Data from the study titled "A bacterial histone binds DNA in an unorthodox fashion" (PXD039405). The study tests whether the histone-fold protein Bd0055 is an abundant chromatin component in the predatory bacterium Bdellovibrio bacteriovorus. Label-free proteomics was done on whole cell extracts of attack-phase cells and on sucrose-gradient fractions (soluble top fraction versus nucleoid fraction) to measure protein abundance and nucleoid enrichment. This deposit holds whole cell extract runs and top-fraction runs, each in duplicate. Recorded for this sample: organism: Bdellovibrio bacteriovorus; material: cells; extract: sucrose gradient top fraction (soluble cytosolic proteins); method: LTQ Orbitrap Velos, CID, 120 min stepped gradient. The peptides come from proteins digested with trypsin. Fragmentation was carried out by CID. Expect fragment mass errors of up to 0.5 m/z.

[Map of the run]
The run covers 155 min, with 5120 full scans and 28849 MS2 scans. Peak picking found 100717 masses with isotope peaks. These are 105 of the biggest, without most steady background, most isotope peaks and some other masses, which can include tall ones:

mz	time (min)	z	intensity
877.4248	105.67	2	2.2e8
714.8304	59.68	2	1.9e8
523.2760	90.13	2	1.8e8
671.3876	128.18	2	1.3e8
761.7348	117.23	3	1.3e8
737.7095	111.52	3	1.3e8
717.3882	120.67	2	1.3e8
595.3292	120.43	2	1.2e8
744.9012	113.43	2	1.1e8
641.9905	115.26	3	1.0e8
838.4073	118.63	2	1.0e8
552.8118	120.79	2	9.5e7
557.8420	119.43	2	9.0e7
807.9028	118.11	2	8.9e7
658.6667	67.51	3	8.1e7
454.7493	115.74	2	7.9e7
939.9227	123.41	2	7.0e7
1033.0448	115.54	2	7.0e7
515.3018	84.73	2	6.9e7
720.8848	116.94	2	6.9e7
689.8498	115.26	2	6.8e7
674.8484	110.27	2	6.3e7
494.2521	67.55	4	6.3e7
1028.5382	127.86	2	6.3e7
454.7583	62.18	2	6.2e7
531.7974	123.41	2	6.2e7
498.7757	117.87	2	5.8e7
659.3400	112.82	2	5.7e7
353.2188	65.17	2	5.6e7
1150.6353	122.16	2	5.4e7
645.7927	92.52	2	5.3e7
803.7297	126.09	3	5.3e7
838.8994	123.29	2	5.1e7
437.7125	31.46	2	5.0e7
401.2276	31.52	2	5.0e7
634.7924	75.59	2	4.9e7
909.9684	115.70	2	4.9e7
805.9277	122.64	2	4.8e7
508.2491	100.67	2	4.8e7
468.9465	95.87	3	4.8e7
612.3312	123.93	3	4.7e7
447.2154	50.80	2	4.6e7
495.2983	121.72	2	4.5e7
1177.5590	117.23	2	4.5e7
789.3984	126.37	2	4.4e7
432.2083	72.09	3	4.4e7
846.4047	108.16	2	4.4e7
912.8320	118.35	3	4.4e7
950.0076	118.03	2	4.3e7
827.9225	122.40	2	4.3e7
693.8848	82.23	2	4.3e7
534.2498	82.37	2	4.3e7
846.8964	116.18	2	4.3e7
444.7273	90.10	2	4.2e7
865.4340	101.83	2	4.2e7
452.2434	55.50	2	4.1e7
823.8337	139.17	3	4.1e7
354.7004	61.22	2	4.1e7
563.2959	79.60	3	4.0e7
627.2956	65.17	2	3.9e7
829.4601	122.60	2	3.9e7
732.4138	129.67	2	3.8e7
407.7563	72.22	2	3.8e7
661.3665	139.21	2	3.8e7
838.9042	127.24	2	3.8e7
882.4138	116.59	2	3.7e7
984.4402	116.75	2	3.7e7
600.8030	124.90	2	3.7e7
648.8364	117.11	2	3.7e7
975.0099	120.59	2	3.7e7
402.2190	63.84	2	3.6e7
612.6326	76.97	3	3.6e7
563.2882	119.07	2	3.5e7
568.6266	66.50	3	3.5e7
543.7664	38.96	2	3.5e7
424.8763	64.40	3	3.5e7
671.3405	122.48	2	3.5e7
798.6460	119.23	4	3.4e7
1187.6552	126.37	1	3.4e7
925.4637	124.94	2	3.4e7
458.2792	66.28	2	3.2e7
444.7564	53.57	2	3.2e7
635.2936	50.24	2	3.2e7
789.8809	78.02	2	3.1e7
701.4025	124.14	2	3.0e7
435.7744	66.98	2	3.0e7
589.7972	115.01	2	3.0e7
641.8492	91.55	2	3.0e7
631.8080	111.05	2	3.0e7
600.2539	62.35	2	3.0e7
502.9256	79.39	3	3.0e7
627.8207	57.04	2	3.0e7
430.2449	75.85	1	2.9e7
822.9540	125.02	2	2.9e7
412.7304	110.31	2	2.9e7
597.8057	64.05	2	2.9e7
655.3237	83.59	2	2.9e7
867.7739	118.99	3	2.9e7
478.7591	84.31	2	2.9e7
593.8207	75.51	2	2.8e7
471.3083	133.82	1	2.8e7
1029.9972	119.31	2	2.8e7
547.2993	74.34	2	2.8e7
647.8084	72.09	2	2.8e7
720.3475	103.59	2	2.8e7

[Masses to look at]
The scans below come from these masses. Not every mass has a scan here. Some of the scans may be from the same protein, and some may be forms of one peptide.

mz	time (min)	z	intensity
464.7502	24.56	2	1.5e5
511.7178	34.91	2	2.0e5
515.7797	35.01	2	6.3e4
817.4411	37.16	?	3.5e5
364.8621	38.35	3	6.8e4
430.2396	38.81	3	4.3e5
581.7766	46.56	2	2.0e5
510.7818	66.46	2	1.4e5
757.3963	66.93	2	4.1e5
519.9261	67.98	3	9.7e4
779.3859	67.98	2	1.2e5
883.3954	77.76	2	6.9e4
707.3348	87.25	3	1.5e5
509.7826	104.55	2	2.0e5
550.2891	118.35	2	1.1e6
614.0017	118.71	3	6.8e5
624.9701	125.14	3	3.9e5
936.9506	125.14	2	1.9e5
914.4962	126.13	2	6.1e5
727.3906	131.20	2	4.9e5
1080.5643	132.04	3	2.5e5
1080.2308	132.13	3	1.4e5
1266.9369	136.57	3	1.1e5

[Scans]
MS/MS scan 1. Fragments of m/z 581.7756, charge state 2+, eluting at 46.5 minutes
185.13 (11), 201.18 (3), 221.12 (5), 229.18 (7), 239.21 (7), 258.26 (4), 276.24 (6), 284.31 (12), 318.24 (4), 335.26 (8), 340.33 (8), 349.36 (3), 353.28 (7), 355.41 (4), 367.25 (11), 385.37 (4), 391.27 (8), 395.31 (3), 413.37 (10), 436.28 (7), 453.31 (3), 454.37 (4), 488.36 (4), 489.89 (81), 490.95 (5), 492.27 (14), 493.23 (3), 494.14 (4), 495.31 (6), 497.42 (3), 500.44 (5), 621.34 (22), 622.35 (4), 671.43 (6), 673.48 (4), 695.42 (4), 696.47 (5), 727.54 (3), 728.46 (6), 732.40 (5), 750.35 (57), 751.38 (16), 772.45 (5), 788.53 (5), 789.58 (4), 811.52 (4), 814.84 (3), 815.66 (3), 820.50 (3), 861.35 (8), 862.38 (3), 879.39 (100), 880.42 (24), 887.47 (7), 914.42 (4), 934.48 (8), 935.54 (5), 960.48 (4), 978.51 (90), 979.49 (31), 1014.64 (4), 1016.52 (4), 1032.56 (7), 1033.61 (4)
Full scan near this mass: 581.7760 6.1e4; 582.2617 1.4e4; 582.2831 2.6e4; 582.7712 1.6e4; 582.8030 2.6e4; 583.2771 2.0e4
Explained peaks:
276.24	y2 +EK
391.27	y3 +D
492.27	y4 +T
621.34	y5 +E
750.35	y6 +E
879.39	y7 +E
978.51	y8 +V
489.89	y8²⁺
185.13	b2 +AL
284.31	b3 +V
413.37	b4 +E
671.43	b6 +EE
772.45	b7 +T
887.47	b8 +D
1016.52	b9 +E
258.26	y2-H2O
732.40	y6-H2O
861.35	y7-H2O
960.48	y8-H2O
395.31	b4-H2O
385.37	a4
493.23	y4 13C
622.35	y5 13C
751.38	y6 13C
880.42	y7 13C
979.49	y8 13C
Putative peptide: ALVEEETDEK - almost certain

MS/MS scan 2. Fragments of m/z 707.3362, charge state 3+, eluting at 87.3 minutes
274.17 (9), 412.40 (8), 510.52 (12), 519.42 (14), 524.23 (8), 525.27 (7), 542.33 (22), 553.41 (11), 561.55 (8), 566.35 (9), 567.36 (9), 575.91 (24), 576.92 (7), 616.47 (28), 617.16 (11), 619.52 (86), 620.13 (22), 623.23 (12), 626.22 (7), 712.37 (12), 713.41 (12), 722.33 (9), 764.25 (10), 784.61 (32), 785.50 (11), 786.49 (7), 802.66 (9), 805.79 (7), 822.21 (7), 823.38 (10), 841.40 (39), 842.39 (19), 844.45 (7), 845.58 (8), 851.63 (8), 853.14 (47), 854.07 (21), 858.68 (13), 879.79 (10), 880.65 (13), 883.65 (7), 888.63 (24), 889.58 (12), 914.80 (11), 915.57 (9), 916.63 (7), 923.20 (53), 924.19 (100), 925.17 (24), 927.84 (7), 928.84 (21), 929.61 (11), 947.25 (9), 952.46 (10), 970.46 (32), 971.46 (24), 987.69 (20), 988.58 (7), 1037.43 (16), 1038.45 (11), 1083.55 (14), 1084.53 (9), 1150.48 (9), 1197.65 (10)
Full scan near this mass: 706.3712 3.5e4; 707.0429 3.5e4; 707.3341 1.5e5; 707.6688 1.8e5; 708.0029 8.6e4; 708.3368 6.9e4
Explained peaks:
712.37	y6
841.40	y7 +E
970.46	y8 +E
1083.55	y9 +L
1197.65	y10 +N
784.61	y13²⁺ +C[Carbamidomethyl]PL
853.14	y14²⁺ +H
888.63	y15²⁺ +A
924.19	y16²⁺ +A
616.47	y16³⁺
274.17	b2 +SW
553.41	b5 +AAH
713.41	b6 +C[Carbamidomethyl]
1037.43	b9 +PLN
519.42	b9²⁺
1150.48	b10 +L
575.91	b10²⁺
858.68	b15²⁺
923.20	b16²⁺ +E
987.69	b17²⁺ +E
524.23	y4-H2O
823.38	y7-H2O
952.46	y8-H2O
542.33	y4 or y9²⁺
842.39	y7 13C
971.46	y8 13C
1038.45	b9 13C
1084.53	y9 13C
Putative peptide: SWAAHC[Carbamidomethyl]PLNLEEGLHEEK - almost certain

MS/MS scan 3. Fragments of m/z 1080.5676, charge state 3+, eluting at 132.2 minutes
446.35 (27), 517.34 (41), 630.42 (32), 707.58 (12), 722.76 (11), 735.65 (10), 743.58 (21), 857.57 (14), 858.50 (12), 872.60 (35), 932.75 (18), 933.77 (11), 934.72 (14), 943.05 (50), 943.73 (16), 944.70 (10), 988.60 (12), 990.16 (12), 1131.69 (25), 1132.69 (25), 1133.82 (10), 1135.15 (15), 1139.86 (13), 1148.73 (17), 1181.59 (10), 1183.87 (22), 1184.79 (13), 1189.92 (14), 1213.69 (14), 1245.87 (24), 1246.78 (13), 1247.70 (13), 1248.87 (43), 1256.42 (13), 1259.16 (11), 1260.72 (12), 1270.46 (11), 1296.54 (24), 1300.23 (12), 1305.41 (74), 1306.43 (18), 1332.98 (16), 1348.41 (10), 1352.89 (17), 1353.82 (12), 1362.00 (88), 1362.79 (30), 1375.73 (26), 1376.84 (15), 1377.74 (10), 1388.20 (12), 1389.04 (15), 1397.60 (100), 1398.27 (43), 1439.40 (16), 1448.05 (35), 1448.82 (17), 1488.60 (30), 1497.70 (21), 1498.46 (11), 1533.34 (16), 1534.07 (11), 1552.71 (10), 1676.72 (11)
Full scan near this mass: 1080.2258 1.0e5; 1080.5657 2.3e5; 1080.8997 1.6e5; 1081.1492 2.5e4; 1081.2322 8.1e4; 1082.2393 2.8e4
Explained peaks:
446.35	y4
517.34	y5 +A
630.42	y6 +L
743.58	y7 +I
872.60	y8 +E
943.73	y9 +A
1131.69	y11 +TS
1260.72	y12 +E
1375.73	y13 +D
1676.72	y16 +GDE
707.58	b7
934.72	b9 +VQ
1245.87	b12 +VVL
1332.98	b13 +S
932.75	b18²⁺
990.16	b19²⁺ +D
1148.73	b22²⁺ +ETS
1248.87	b24²⁺ +AE
1305.41	b25²⁺ +I
1362.00	b26²⁺ +L
1397.60	b27²⁺ +A
1448.05	b28²⁺ +T
988.60	y19-H2O²⁺
1352.89	b26-H2O²⁺
1388.20	b27-H2O²⁺
944.70	y9 13C
1246.78	b12 13C
1376.84	y13 13C
Putative peptide: KGPEVPVVQVVLSETGDEDETSAEILATVAR isolated at M+1 - highly likely

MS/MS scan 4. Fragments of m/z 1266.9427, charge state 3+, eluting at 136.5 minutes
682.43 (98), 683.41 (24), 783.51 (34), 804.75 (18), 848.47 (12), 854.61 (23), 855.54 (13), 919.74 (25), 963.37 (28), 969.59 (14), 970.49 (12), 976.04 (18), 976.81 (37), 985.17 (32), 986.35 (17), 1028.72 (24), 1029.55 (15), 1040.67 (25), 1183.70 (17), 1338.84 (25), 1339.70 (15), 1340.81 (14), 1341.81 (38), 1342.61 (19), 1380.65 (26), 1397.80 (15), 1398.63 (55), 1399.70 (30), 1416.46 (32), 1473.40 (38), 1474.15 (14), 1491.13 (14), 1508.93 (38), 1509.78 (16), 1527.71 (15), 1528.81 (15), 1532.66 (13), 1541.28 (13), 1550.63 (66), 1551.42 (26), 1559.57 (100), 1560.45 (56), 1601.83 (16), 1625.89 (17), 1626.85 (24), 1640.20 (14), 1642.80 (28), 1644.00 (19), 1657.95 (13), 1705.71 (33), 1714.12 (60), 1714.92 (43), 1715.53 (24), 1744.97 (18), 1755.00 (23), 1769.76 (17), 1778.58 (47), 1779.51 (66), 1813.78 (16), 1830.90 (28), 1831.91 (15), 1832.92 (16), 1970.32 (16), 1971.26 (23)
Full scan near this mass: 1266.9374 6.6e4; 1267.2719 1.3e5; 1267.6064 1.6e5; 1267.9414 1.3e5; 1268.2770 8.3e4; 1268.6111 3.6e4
Explained peaks:
682.43	y6
783.51	y7 +T
854.61	y8 +A
969.59	y9 +D
1040.67	y10 +A
1341.81	y13 +GED
1398.63	y14 +G
1527.71	y15 +E
1642.80	y16 +D
1830.90	y18 +ST
1532.66	y29²⁺
1744.97	y32²⁺ +FNY
848.47	b7
963.37	b8 +D
1338.84	b11 +FLD
1625.89	b14 +SSL
1755.00	b15 +E
985.17	b17²⁺ +TL
1028.72	b18²⁺ +S
1473.40	b27²⁺
1508.93	b28²⁺ +A
1559.57	b29²⁺ +T
1714.12	b32²⁺ +PVI
1778.58	b33²⁺ +E
976.04	b17-H2O²⁺
1397.80	a12
683.41	y6 13C
855.54	y8 13C
1339.70	b11 13C
1342.61	y13 13C
1399.70	y14 13C
1528.81	y15 13C
1644.00	y16 13C
1831.91	y18 13C
Putative peptide: RPGFNYLDFLDSSLETLSTDEGGEDADATPVIEPK - almost certain

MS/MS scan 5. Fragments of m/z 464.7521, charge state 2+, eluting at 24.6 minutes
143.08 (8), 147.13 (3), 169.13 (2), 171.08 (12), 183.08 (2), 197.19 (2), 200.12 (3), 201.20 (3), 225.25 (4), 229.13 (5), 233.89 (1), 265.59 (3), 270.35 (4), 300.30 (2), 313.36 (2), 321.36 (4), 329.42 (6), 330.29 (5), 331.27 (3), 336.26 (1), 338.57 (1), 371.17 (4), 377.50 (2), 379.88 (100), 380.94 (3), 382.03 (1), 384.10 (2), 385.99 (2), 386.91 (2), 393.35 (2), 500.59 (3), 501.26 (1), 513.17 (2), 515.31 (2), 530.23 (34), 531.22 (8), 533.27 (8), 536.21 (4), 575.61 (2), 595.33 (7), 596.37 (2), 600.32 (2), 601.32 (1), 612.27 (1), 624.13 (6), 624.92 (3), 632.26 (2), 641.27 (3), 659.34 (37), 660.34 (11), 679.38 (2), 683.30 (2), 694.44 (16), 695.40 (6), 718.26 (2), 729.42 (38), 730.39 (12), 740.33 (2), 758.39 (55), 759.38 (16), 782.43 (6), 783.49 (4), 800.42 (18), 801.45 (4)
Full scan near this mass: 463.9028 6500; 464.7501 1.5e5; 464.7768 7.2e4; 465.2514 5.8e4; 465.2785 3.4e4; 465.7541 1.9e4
Explained peaks:
147.13	y1 +K
393.35	y3 +M[Oxidation]V
530.23	y4 +H
265.59	y4²⁺
659.34	y5 +E
758.39	y6 +V
379.88	y6²⁺
171.08	b2 +AV
536.21	b5 +VEH
683.30	b6 +M[Oxidation]
782.43	b7 +V
229.13	y2-NH3
513.17	y4-NH3
641.27	y5-H2O
740.33	y6-H2O
143.08	a2
531.22	y4 13C
660.34	y5 13C
759.38	y6 13C
783.49	b7 13C
Putative peptide: AVVEHM[Oxidation]VK - almost certain

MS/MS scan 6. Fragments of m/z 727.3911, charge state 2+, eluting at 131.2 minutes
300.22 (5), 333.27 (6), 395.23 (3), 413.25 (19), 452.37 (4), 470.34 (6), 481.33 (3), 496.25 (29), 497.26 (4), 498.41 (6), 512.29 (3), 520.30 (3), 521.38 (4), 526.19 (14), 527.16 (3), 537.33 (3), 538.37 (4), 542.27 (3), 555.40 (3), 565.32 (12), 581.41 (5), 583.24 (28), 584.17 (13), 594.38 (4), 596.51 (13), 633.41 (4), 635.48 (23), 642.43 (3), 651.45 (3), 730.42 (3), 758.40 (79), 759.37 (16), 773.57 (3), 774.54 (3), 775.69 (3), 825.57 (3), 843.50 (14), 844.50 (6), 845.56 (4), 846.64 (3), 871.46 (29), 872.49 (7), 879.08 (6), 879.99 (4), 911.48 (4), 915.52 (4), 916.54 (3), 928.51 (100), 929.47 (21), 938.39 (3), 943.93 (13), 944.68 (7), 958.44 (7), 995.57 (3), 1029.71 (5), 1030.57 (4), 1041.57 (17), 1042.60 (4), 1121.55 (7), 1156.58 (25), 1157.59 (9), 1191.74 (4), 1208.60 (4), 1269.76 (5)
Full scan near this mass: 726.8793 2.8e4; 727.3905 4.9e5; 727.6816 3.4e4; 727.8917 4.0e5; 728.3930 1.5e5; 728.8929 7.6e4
Explained peaks:
333.27	y3 +SAR
496.25	y4 +Y
758.40	y6 +FD
871.46	y7 +L
928.51	y8 +G
1041.57	y9 +L
521.38	y9²⁺
1156.58	y10 +D
1269.76	y11 +I
635.48	y11²⁺
413.25	b4
526.19	b5 +L
583.24	b6 +G
843.50	b8 +LF
958.44	b9 +D
1121.55	b10 +Y
1208.60	b11 +S
911.48	y8-NH3
395.23	b4-H2O
565.32	b6-H2O
825.57	b8-H2O
498.41	a5
555.40	a6
497.26	y4 13C
527.16	b5 13C
584.17	b6 13C
759.37	y6 13C
844.50	b8 13C
872.49	y7 13C
929.47	y8 13C
1042.60	y9 13C
1157.59	y10 13C
Putative peptide: ALIDLGLFDYSAR - almost certain

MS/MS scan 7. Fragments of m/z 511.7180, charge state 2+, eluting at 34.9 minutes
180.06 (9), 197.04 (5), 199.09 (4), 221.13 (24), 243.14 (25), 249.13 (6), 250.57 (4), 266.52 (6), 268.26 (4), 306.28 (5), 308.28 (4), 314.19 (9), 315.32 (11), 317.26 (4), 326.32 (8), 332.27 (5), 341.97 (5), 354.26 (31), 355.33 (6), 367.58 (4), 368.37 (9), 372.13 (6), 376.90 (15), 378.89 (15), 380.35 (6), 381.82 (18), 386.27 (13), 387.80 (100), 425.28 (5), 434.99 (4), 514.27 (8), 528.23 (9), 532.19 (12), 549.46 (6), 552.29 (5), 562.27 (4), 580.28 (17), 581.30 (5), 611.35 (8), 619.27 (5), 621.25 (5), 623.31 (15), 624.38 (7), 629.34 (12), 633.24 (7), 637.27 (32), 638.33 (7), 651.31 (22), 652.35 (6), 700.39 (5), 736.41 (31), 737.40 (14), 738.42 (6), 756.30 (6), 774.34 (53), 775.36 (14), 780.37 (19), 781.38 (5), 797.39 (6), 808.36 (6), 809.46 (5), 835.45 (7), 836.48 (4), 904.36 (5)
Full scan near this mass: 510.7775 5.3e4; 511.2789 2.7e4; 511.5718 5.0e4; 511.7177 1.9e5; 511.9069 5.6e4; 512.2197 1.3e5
Explained peaks: -
Putative peptide: unassigned

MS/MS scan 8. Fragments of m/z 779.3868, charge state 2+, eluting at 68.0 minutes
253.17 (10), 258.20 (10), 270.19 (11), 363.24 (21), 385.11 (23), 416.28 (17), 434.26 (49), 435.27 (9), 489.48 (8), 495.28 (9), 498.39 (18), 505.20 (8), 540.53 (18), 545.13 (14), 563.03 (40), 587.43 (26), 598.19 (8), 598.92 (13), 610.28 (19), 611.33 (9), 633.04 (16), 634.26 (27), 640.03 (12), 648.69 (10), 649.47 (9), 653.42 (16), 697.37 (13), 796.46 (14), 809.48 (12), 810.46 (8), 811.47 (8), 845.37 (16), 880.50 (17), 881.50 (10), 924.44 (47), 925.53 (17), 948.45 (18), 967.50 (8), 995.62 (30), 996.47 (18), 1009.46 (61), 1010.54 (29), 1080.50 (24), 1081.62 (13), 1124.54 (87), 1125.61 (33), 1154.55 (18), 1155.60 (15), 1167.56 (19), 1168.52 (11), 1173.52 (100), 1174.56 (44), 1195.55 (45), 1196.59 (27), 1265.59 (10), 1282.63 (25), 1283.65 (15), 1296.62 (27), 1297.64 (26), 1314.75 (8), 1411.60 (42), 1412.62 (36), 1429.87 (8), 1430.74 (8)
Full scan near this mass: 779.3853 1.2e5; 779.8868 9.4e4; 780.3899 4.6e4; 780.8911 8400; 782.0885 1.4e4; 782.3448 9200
Explained peaks:
363.24	y3 +SEK
434.26	y4 +A
634.26	y6 +AE
948.45	y8 +WQ
1173.52	y10 +PQ
587.43	y10²⁺
385.11	b3 +DLR
610.28	b5 +PQ
796.46	b6 +W
924.44	b7 +Q
995.62	b8 +A
498.39	b8²⁺
1124.54	b9 +E
1195.55	b10 +A
1282.63	b11 +S
1411.60	b12 +E
489.48	b8-H2O²⁺
1265.59	b11-NH3
967.50	a8
1167.56	a10
435.27	y4 13C
611.33	b5 13C
925.53	b7 13C
996.47	b8 13C
1125.61	b9 13C
1174.56	y10 13C
1196.59	b10 13C
1283.65	b11 13C
1412.62	b12 13C
Putative peptide: DLRPQWQAEASEK - almost certain

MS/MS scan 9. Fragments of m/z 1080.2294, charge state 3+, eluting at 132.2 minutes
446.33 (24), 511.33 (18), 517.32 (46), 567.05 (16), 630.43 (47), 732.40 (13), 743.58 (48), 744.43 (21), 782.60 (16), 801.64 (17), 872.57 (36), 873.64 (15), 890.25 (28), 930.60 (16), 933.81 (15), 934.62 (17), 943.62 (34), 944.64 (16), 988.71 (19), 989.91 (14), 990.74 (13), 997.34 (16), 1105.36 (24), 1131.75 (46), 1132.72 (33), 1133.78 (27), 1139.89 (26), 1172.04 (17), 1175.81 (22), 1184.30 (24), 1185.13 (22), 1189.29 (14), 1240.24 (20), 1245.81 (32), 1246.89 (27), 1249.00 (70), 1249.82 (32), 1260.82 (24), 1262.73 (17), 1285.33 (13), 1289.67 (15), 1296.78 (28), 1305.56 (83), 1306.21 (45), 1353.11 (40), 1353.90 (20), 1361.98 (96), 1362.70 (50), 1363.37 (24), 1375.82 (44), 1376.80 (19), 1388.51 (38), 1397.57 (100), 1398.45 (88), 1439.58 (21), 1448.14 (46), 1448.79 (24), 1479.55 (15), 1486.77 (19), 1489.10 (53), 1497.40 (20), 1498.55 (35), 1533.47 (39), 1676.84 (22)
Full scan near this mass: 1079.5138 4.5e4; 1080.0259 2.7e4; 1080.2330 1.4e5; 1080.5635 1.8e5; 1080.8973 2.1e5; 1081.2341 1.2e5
Explained peaks:
446.33	y4
517.32	y5 +A
630.43	y6 +L
743.58	y7 +I
872.57	y8 +E
943.62	y9 +A
1131.75	y11 +TS
1260.82	y12 +E
1375.82	y13 +D
1676.84	y16 +GDE
997.34	y19²⁺ +SET
511.33	b5
934.62	b9
567.05	b11²⁺ +VV
1245.81	b12 +L
1105.36	b21²⁺
1184.30	b23²⁺ +SA
1249.00	b24²⁺ +E
1305.56	b25²⁺ +I
1361.98	b26²⁺ +L
1397.57	b27²⁺ +A
1448.14	b28²⁺ +T
1497.40	b29²⁺ +V
1486.77	y14-H2O
988.71	y19-H2O²⁺
801.64	b16-H2O²⁺ or y15-H2O²⁺
744.43	y7 13C
873.64	y8 13C
944.64	y9 13C
1246.89	b12 13C
1376.80	y13 13C
Putative peptide: KGPEVPVVQVVLSETGDEDETSAEILATVAR - almost certain

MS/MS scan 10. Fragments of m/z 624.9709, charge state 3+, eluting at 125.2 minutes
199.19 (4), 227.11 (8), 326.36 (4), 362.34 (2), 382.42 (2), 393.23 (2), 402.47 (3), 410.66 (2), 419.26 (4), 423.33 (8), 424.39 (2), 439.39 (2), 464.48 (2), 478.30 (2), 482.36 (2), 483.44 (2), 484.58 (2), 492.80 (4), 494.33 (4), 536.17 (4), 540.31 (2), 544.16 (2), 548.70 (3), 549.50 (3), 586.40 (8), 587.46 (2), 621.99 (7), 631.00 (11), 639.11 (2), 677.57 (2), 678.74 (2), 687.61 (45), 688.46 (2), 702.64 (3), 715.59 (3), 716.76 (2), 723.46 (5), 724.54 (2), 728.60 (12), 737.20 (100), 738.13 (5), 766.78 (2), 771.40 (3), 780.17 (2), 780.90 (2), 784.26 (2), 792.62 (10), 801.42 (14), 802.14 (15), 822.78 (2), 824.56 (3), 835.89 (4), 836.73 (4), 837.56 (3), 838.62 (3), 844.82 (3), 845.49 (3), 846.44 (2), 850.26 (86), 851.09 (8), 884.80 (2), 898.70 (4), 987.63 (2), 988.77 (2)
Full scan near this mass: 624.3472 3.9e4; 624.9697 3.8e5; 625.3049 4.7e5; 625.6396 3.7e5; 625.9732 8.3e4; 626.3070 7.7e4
Explained peaks:
423.33	y3 +FTR
586.40	y4 +Y
723.46	y5 +H
492.80	y7²⁺ +FN
631.00	y9²⁺ +EF
687.61	y10²⁺ +L
737.20	y11²⁺ +V
801.42	y12²⁺ +E
792.62	y12-H2O²⁺
482.36	b5-H2O
850.26	y13²⁺ or b14²⁺
424.39	y3 13C
587.46	y4 13C
724.54	y5 13C
Putative peptide: SSPEVLEFFNHYFTR - almost certain

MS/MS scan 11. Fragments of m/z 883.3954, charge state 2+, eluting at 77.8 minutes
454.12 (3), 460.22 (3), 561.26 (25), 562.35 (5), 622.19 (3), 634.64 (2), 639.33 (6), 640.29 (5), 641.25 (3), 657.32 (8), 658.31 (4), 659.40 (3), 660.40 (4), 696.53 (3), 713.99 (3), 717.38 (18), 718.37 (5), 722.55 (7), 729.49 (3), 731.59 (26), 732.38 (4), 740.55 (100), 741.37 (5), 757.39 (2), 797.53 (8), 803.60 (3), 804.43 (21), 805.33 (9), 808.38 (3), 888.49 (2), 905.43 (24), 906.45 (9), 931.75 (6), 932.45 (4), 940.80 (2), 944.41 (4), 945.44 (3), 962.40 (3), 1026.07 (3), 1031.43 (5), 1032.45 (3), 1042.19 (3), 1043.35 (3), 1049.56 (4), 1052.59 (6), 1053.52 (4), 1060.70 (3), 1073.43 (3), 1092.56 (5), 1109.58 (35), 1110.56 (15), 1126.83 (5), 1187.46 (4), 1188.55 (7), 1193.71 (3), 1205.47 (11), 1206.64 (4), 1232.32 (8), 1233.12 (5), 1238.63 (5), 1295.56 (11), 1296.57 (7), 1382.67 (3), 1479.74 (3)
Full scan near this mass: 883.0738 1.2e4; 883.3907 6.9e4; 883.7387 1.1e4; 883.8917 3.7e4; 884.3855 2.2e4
Explained peaks: -
Putative peptide: no reliable match

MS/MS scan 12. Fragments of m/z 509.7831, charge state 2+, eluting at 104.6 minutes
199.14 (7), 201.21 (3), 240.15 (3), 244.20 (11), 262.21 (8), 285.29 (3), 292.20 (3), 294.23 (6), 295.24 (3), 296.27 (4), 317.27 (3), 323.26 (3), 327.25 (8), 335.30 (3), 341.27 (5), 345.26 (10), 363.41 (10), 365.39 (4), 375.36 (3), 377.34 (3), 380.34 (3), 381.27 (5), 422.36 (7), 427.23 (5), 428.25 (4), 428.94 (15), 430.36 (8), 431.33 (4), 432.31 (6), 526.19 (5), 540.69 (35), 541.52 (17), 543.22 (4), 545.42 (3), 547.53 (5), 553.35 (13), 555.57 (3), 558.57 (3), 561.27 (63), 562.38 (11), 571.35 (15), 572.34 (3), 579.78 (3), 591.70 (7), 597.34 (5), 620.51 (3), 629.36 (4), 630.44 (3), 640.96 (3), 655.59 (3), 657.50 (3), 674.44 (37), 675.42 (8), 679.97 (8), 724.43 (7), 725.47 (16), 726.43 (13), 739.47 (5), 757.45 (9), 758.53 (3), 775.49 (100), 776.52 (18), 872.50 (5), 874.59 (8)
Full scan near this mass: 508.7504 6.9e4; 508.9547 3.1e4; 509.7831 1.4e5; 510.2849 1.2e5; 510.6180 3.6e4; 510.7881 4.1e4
Explained peaks:
262.21	y2 +DK
561.27	y4 +LW
674.44	y5 +L
775.49	y6 +T
874.59	y7 +V
244.20	b3 +SGV
345.26	b4 +T
571.35	b6 +LL
757.45	b7 +W
872.50	b8 +D
657.50	y5-NH3
428.94	y7-H2O²⁺
327.25	b4-H2O
553.35	b6-H2O
739.47	b7-H2O
317.27	a4
562.38	y4 13C
572.34	b6 13C
675.42	y5 13C
776.52	y6 13C
Putative peptide: SGVTLLWDK - almost certain

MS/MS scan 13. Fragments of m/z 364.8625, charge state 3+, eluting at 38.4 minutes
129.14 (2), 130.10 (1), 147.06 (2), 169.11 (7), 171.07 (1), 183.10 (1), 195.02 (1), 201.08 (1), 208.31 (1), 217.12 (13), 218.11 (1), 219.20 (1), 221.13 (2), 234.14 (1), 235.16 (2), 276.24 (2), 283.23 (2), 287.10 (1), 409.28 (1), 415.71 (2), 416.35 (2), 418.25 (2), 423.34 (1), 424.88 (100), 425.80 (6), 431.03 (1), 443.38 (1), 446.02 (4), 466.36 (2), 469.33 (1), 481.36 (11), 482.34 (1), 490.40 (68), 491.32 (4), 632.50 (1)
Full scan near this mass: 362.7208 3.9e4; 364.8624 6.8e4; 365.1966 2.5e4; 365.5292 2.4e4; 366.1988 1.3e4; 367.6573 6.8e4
Explained peaks:
416.35	y3 +IRK
424.88	y7²⁺
490.40	y8²⁺ +M
415.71	y7-H2O²⁺
481.36	y8-H2O²⁺
217.12	a2
Putative peptide: IMSESEIRK - highly likely

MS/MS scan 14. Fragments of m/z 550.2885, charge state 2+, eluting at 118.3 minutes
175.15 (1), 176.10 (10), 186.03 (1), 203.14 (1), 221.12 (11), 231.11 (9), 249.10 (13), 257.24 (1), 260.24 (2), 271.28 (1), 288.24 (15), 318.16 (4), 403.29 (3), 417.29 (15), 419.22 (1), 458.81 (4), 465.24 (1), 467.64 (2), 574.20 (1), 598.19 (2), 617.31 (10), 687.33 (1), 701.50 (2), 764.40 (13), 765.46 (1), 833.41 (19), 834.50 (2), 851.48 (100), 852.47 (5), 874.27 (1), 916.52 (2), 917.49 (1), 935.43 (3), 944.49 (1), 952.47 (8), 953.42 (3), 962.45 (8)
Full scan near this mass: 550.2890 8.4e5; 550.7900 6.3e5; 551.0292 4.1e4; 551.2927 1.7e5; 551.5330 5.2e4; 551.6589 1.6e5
Explained peaks:
617.31	y5
764.40	y6 +F
851.48	y7 +S
952.47	y8 +T
249.10	b2 +FT
598.19	b5 +SFD
953.42	b8 +ELL
833.41	y7-H2O
417.29	y7-H2O²⁺
231.11	b2-H2O
318.16	b3-H2O
221.12	a2
765.46	y6 13C
834.50	y7-H2O 13C
852.47	y7 13C
Putative peptide: FTSFDELLK - almost certain

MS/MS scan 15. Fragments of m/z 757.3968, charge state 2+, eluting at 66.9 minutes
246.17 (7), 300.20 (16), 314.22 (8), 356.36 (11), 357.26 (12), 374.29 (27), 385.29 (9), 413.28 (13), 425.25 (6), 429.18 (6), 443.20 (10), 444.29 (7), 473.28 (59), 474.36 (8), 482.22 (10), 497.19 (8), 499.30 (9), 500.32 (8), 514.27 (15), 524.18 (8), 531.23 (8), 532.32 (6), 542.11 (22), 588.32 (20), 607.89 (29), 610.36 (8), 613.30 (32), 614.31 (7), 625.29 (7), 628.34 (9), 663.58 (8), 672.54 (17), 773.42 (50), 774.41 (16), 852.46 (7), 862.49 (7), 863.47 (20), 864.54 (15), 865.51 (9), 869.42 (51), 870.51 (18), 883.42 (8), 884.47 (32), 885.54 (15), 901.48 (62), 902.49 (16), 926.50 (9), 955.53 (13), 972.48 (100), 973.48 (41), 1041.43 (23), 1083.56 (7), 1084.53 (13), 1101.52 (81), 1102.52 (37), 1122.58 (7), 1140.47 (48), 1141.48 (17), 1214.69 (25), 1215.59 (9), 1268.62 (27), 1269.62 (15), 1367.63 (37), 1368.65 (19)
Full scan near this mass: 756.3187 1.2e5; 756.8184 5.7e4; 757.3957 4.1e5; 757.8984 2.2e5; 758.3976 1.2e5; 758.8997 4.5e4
Explained peaks:
246.17	y2 +VK
374.29	y3 +Q
473.28	y4 +V
588.32	y5 +D
773.42	y7 +QG
901.48	y8 +Q
972.48	y9 +A
1101.52	y10 +E
1214.69	y11 +I
607.89	y11²⁺
672.54	y12²⁺ +E
300.20	b3 +VAE
413.28	b4 +I
613.30	b6 +EA
869.42	b8 +QQ
926.50	b9 +G
1041.43	b10 +D
1140.47	b11 +V
1268.62	b12 +Q
1367.63	b13 +V
357.26	y3-NH3
628.34	y6-NH3
883.42	y8-H2O
884.47	y8-NH3
955.53	y9-NH3
1083.56	y10-H2O
1084.53	y10-NH3
524.18	b5-H2O
852.46	b8-NH3
1122.58	b11-H2O
385.29	a4
514.27	a5
474.36	y4 13C
614.31	b6 13C
774.41	y7 13C
870.51	b8 13C
885.54	y8-NH3 13C
902.49	y8 13C
973.48	y9 13C
1102.52	y10 13C
1141.48	b11 13C
1215.59	y11 13C
1269.62	b12 13C
1368.65	b13 13C
Putative peptide: VAEIEAQQGDVQVK - almost certain

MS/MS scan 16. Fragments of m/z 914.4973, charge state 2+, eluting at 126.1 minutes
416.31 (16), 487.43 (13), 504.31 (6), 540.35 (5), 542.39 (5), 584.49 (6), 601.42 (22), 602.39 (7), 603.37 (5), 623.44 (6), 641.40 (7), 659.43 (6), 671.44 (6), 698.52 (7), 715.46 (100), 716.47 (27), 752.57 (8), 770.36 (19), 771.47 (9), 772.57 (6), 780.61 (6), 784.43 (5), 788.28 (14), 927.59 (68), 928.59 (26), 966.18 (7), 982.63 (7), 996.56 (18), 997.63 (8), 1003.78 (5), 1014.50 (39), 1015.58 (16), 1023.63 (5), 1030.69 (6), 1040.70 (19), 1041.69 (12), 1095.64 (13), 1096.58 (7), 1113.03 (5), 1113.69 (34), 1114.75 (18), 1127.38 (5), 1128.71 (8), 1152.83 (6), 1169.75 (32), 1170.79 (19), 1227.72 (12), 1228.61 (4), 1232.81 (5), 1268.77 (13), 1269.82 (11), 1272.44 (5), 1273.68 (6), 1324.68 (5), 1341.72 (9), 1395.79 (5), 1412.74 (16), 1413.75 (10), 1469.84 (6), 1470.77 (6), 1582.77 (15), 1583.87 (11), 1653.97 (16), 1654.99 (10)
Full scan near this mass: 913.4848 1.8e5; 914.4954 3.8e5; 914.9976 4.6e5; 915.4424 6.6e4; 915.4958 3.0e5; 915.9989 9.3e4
Explained peaks:
416.31	y4
487.43	y5 +A
601.42	y6 +N
715.46	y7 +N
927.59	y9 +LV
1040.70	y10 +I
1169.75	y11 +E
1268.77	y12 +V
659.43	b6
1014.50	b9 +EIL
1113.69	b10 +V
1227.72	b11 +N
1341.72	b12 +N
1412.74	b13 +A
1469.84	b14 +G
1582.77	b15 +L
1653.97	b16 +A
584.49	y6-NH3
698.52	y7-NH3
1023.63	y10-NH3
1152.83	y11-NH3
542.39	b5-H2O
641.40	b6-H2O
770.36	b7-H2O
996.56	b9-H2O
1095.64	b10-H2O
1324.68	b12-NH3
1395.79	b13-NH3
602.39	y6 13C
716.47	y7 13C
771.47	b7-H2O 13C
928.59	y9 13C
997.63	b9-H2O 13C
1015.58	b9 13C
1041.69	y10 13C
1096.58	b10-H2O 13C
1114.75	b10 13C
1170.79	y11 13C
1228.61	b11 13C
1269.82	y12 13C
1413.75	b13 13C
1470.77	b14 13C
1583.87	b15 13C
1654.99	b16 13C
Putative peptide: TEISEVEILVNNAGLAR - almost certain

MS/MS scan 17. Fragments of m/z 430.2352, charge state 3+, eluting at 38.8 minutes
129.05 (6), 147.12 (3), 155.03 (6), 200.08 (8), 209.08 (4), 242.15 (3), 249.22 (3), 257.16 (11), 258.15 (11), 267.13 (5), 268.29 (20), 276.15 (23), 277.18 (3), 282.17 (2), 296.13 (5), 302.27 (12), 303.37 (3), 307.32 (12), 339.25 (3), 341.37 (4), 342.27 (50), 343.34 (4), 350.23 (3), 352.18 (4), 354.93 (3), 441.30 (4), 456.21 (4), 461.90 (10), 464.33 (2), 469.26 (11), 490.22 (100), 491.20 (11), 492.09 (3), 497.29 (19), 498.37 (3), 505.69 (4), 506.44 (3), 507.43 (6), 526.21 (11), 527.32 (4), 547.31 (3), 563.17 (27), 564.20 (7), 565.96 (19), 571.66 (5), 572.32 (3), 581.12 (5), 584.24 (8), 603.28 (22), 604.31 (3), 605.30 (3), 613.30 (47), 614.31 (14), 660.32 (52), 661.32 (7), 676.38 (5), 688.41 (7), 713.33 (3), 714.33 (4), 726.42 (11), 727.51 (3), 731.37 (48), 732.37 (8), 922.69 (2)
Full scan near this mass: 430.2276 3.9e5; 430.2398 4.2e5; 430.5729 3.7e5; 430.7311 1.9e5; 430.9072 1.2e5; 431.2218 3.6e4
Explained peaks:
147.12	y1 +K
276.15	y2 +E
526.21	y4 +IH
613.30	y5 +S
307.32	y5²⁺
726.42	y6 +L
461.90	y8²⁺ +PV
497.29	y9²⁺ +A
565.96	y10²⁺ +H
296.13	b3 +ASH
464.33	b5 +AP
563.17	b6 +V
282.17	b6²⁺
676.38	b7 +L
507.43	b10²⁺ +SIH
129.05	y1-H2O
258.15	y2-H2O
527.32	y4 13C
564.20	b6 13C
614.31	y5 13C
727.51	y6 13C
Putative peptide: ASHAPVLSIHEK - highly likely

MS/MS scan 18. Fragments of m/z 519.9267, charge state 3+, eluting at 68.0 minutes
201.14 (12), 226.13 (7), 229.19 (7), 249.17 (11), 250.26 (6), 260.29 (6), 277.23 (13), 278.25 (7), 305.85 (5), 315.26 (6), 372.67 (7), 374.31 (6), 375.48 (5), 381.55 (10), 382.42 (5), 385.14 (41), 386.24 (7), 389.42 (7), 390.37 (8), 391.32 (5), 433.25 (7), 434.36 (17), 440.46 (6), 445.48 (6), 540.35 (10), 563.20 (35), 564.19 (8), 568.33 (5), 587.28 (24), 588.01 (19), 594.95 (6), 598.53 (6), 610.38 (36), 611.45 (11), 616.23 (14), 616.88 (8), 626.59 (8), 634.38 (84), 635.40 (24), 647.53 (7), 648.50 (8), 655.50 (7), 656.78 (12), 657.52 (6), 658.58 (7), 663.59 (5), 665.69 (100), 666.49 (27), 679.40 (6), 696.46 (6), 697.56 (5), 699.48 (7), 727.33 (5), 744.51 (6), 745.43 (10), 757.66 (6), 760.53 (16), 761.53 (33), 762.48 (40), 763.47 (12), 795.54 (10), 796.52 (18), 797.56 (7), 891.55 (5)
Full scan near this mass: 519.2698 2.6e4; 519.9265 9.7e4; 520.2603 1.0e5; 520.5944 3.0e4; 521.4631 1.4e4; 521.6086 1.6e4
Same neutral mass as scan 8, in a different charge state and at about the same time. The peaks in common include scan 8's b3, b5, b6, y4, y6 and y10²⁺.
Explained peaks:
434.36	y4
634.38	y6 +AE
762.48	y7 +Q
587.28	y10²⁺ +PQW
665.69	y11²⁺ +R
229.19	b2 +DL
385.14	b3 +R
610.38	b5 +PQ
796.52	b6 +W
598.53	b10²⁺
745.43	y7-NH3
201.14	a2
563.20	y5 or b9²⁺
386.24	b3 13C
611.45	b5 13C
635.40	y6 13C
763.47	y7 13C
797.56	b6 13C
Putative peptide: DLRPQWQAEASEK - almost certain

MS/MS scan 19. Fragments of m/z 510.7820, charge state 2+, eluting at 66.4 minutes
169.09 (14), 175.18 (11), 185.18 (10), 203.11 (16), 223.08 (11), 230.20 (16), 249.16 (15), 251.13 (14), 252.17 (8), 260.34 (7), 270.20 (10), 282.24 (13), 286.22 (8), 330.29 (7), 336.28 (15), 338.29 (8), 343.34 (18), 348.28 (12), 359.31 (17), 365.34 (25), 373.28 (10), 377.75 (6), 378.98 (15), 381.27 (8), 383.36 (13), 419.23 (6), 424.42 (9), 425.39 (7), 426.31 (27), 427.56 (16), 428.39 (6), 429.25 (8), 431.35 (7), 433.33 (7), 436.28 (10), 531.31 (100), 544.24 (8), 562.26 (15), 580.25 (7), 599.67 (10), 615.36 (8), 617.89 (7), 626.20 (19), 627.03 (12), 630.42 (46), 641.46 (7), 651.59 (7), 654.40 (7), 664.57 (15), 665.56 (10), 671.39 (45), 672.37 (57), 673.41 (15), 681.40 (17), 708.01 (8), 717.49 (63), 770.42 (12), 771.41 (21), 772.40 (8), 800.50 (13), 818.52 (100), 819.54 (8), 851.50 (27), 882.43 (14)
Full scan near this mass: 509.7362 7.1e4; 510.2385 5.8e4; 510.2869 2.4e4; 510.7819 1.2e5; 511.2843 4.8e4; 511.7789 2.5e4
Explained peaks:
260.34	y2 +LK
359.31	y3 +V
531.31	y5 +GD
630.42	y6 +V
717.49	y7 +S
818.52	y8 +T
203.11	b2 +TT
800.50	y8-H2O
185.18	b2-H2O
286.22	b3-H2O
373.28	b4-H2O
175.18	a2
819.54	y8 13C
Putative peptide: TTTSVGDVLK - almost certain

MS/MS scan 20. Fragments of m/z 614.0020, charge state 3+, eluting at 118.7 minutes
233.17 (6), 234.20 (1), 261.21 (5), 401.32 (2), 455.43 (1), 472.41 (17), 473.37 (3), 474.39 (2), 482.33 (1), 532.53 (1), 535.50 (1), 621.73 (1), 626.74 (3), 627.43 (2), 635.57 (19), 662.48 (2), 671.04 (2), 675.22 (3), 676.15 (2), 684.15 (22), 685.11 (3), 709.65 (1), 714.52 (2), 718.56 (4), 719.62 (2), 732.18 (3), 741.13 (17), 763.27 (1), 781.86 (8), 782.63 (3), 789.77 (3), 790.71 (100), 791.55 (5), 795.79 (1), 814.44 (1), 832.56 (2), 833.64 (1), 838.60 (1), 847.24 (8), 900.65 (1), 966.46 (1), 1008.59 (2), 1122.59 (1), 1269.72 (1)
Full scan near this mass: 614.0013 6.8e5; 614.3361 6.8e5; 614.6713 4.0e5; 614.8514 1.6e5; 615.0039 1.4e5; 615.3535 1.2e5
Explained peaks:
401.32	y3 +LLR
472.41	y4 +A
718.56	y6 +FV
832.56	y7 +N
684.15	y12²⁺
741.13	y13²⁺ +N
790.71	y14²⁺ +V
847.24	y15²⁺ +L
261.21	b2 +FL
1008.59	b9
1122.59	b10 +N
732.18	y13-H2O²⁺
233.17	a2
635.57	y11²⁺ or b11²⁺
473.37	y4 13C
719.62	y6 13C
833.64	y7 13C
Putative peptide: FLVNPHDNANFVALLR - almost certain

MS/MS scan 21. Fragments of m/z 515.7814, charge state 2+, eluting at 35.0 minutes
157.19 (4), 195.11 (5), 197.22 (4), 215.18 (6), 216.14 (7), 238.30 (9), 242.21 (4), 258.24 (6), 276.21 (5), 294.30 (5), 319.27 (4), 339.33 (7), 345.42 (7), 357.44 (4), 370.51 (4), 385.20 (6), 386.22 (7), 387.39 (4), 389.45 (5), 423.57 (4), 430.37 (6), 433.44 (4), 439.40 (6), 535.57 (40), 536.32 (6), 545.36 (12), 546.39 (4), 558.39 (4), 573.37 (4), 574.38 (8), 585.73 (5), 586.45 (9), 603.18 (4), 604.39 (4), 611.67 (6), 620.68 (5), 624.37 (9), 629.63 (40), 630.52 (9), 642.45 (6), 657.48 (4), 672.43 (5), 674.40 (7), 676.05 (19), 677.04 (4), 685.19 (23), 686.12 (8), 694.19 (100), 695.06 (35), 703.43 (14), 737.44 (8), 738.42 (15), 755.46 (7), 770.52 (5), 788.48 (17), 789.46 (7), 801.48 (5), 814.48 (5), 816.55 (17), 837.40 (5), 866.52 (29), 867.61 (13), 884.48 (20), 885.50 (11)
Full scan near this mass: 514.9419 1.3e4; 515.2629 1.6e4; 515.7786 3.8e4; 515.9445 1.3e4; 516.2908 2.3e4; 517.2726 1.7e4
Explained peaks:
276.21	y2 +EK
389.45	y3 +L
545.36	y4 +R
674.40	y5 +E
788.48	y6 +N
642.45	b5
755.46	b6 +L
884.48	b7 +E
258.24	y2-H2O
657.48	y5-NH3
770.52	y6-H2O
339.33	b3-H2O
624.37	b5-H2O
737.44	b6-H2O
738.42	b6-NH3
866.52	b7-H2O
215.18	a2
546.39	y4 13C
789.46	y6 13C
867.61	b7-H2O 13C
885.50	b7 13C
Putative peptide: ELNERLEK - almost certain

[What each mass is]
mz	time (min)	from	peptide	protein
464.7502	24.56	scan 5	AVVEHM[Oxidation]VK	Oxidoreductase (Q6MNE1)
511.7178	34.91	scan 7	no label	-
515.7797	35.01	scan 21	ELNERLEK	DNA 3'-5' helicase (Q6MIL6)
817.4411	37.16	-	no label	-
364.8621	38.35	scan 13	IMSESEIRK	DNA 3'-5' helicase (Q6MIL6)
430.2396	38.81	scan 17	ASHAPVLSIHEK	DNA 3'-5' helicase (Q6MIL6)
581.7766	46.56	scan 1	ALVEEETDEK	DNA 3'-5' helicase (Q6MIL6)
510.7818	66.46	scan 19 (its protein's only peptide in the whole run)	TTTSVGDVLK	DUF3570 domain-containing protein (Q6MQ34) (rests on one peptide)
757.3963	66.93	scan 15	VAEIEAQQGDVQVK	DNA 3'-5' helicase (Q6MIL6)
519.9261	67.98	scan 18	DLRPQWQAEASEK	DNA 3'-5' helicase (Q6MIL6)
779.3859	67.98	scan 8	DLRPQWQAEASEK	DNA 3'-5' helicase (Q6MIL6)
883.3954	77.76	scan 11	no label	-
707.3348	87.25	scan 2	SWAAHC[Carbamidomethyl]PLNLEEGLHEEK	DNA 3'-5' helicase (Q6MIL6)
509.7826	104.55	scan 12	SGVTLLWDK	DNA 3'-5' helicase (Q6MIL6)
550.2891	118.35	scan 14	FTSFDELLK	DNA 3'-5' helicase (Q6MIL6)
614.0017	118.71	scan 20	FLVNPHDNANFVALLR	DNA 3'-5' helicase (Q6MIL6)
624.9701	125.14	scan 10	SSPEVLEFFNHYFTR	DNA 3'-5' helicase (Q6MIL6)
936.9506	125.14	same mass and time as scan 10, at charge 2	SSPEVLEFFNHYFTR	DNA 3'-5' helicase (Q6MIL6)
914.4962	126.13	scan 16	TEISEVEILVNNAGLAR	Oxidoreductase (Q6MNE1)
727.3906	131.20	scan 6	ALIDLGLFDYSAR	DNA 3'-5' helicase (Q6MIL6)
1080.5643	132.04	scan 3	KGPEVPVVQVVLSETGDEDETSAEILATVAR isolated at M+1	DNA 3'-5' helicase (Q6MIL6)
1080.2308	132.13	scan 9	KGPEVPVVQVVLSETGDEDETSAEILATVAR	DNA 3'-5' helicase (Q6MIL6)
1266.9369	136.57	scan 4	RPGFNYLDFLDSSLETLSTDEGGEDADATPVIEPK	DNA 3'-5' helicase (Q6MIL6)

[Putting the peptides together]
- Scans 1, 2, 3, 4, 6, 8, 9, 10, 12, 13, 14, 15, 17, 18, 20 and 21: 14 peptides of DNA 3'-5' helicase (Bd3139, Q6MIL6). These scans cover residues 43-52, 94-102, 371-384, 390-404, 421-451, 512-527, 588-600, 624-658, 687-698, 748-756, 762-779, 804-816, 866-874 and 992-999 of its 1007 residues.
- Scans 5 and 16: 2 peptides of Oxidoreductase (Bd1317, Q6MNE1). These scans cover residues 78-94 and 124-131 of its 255 residues.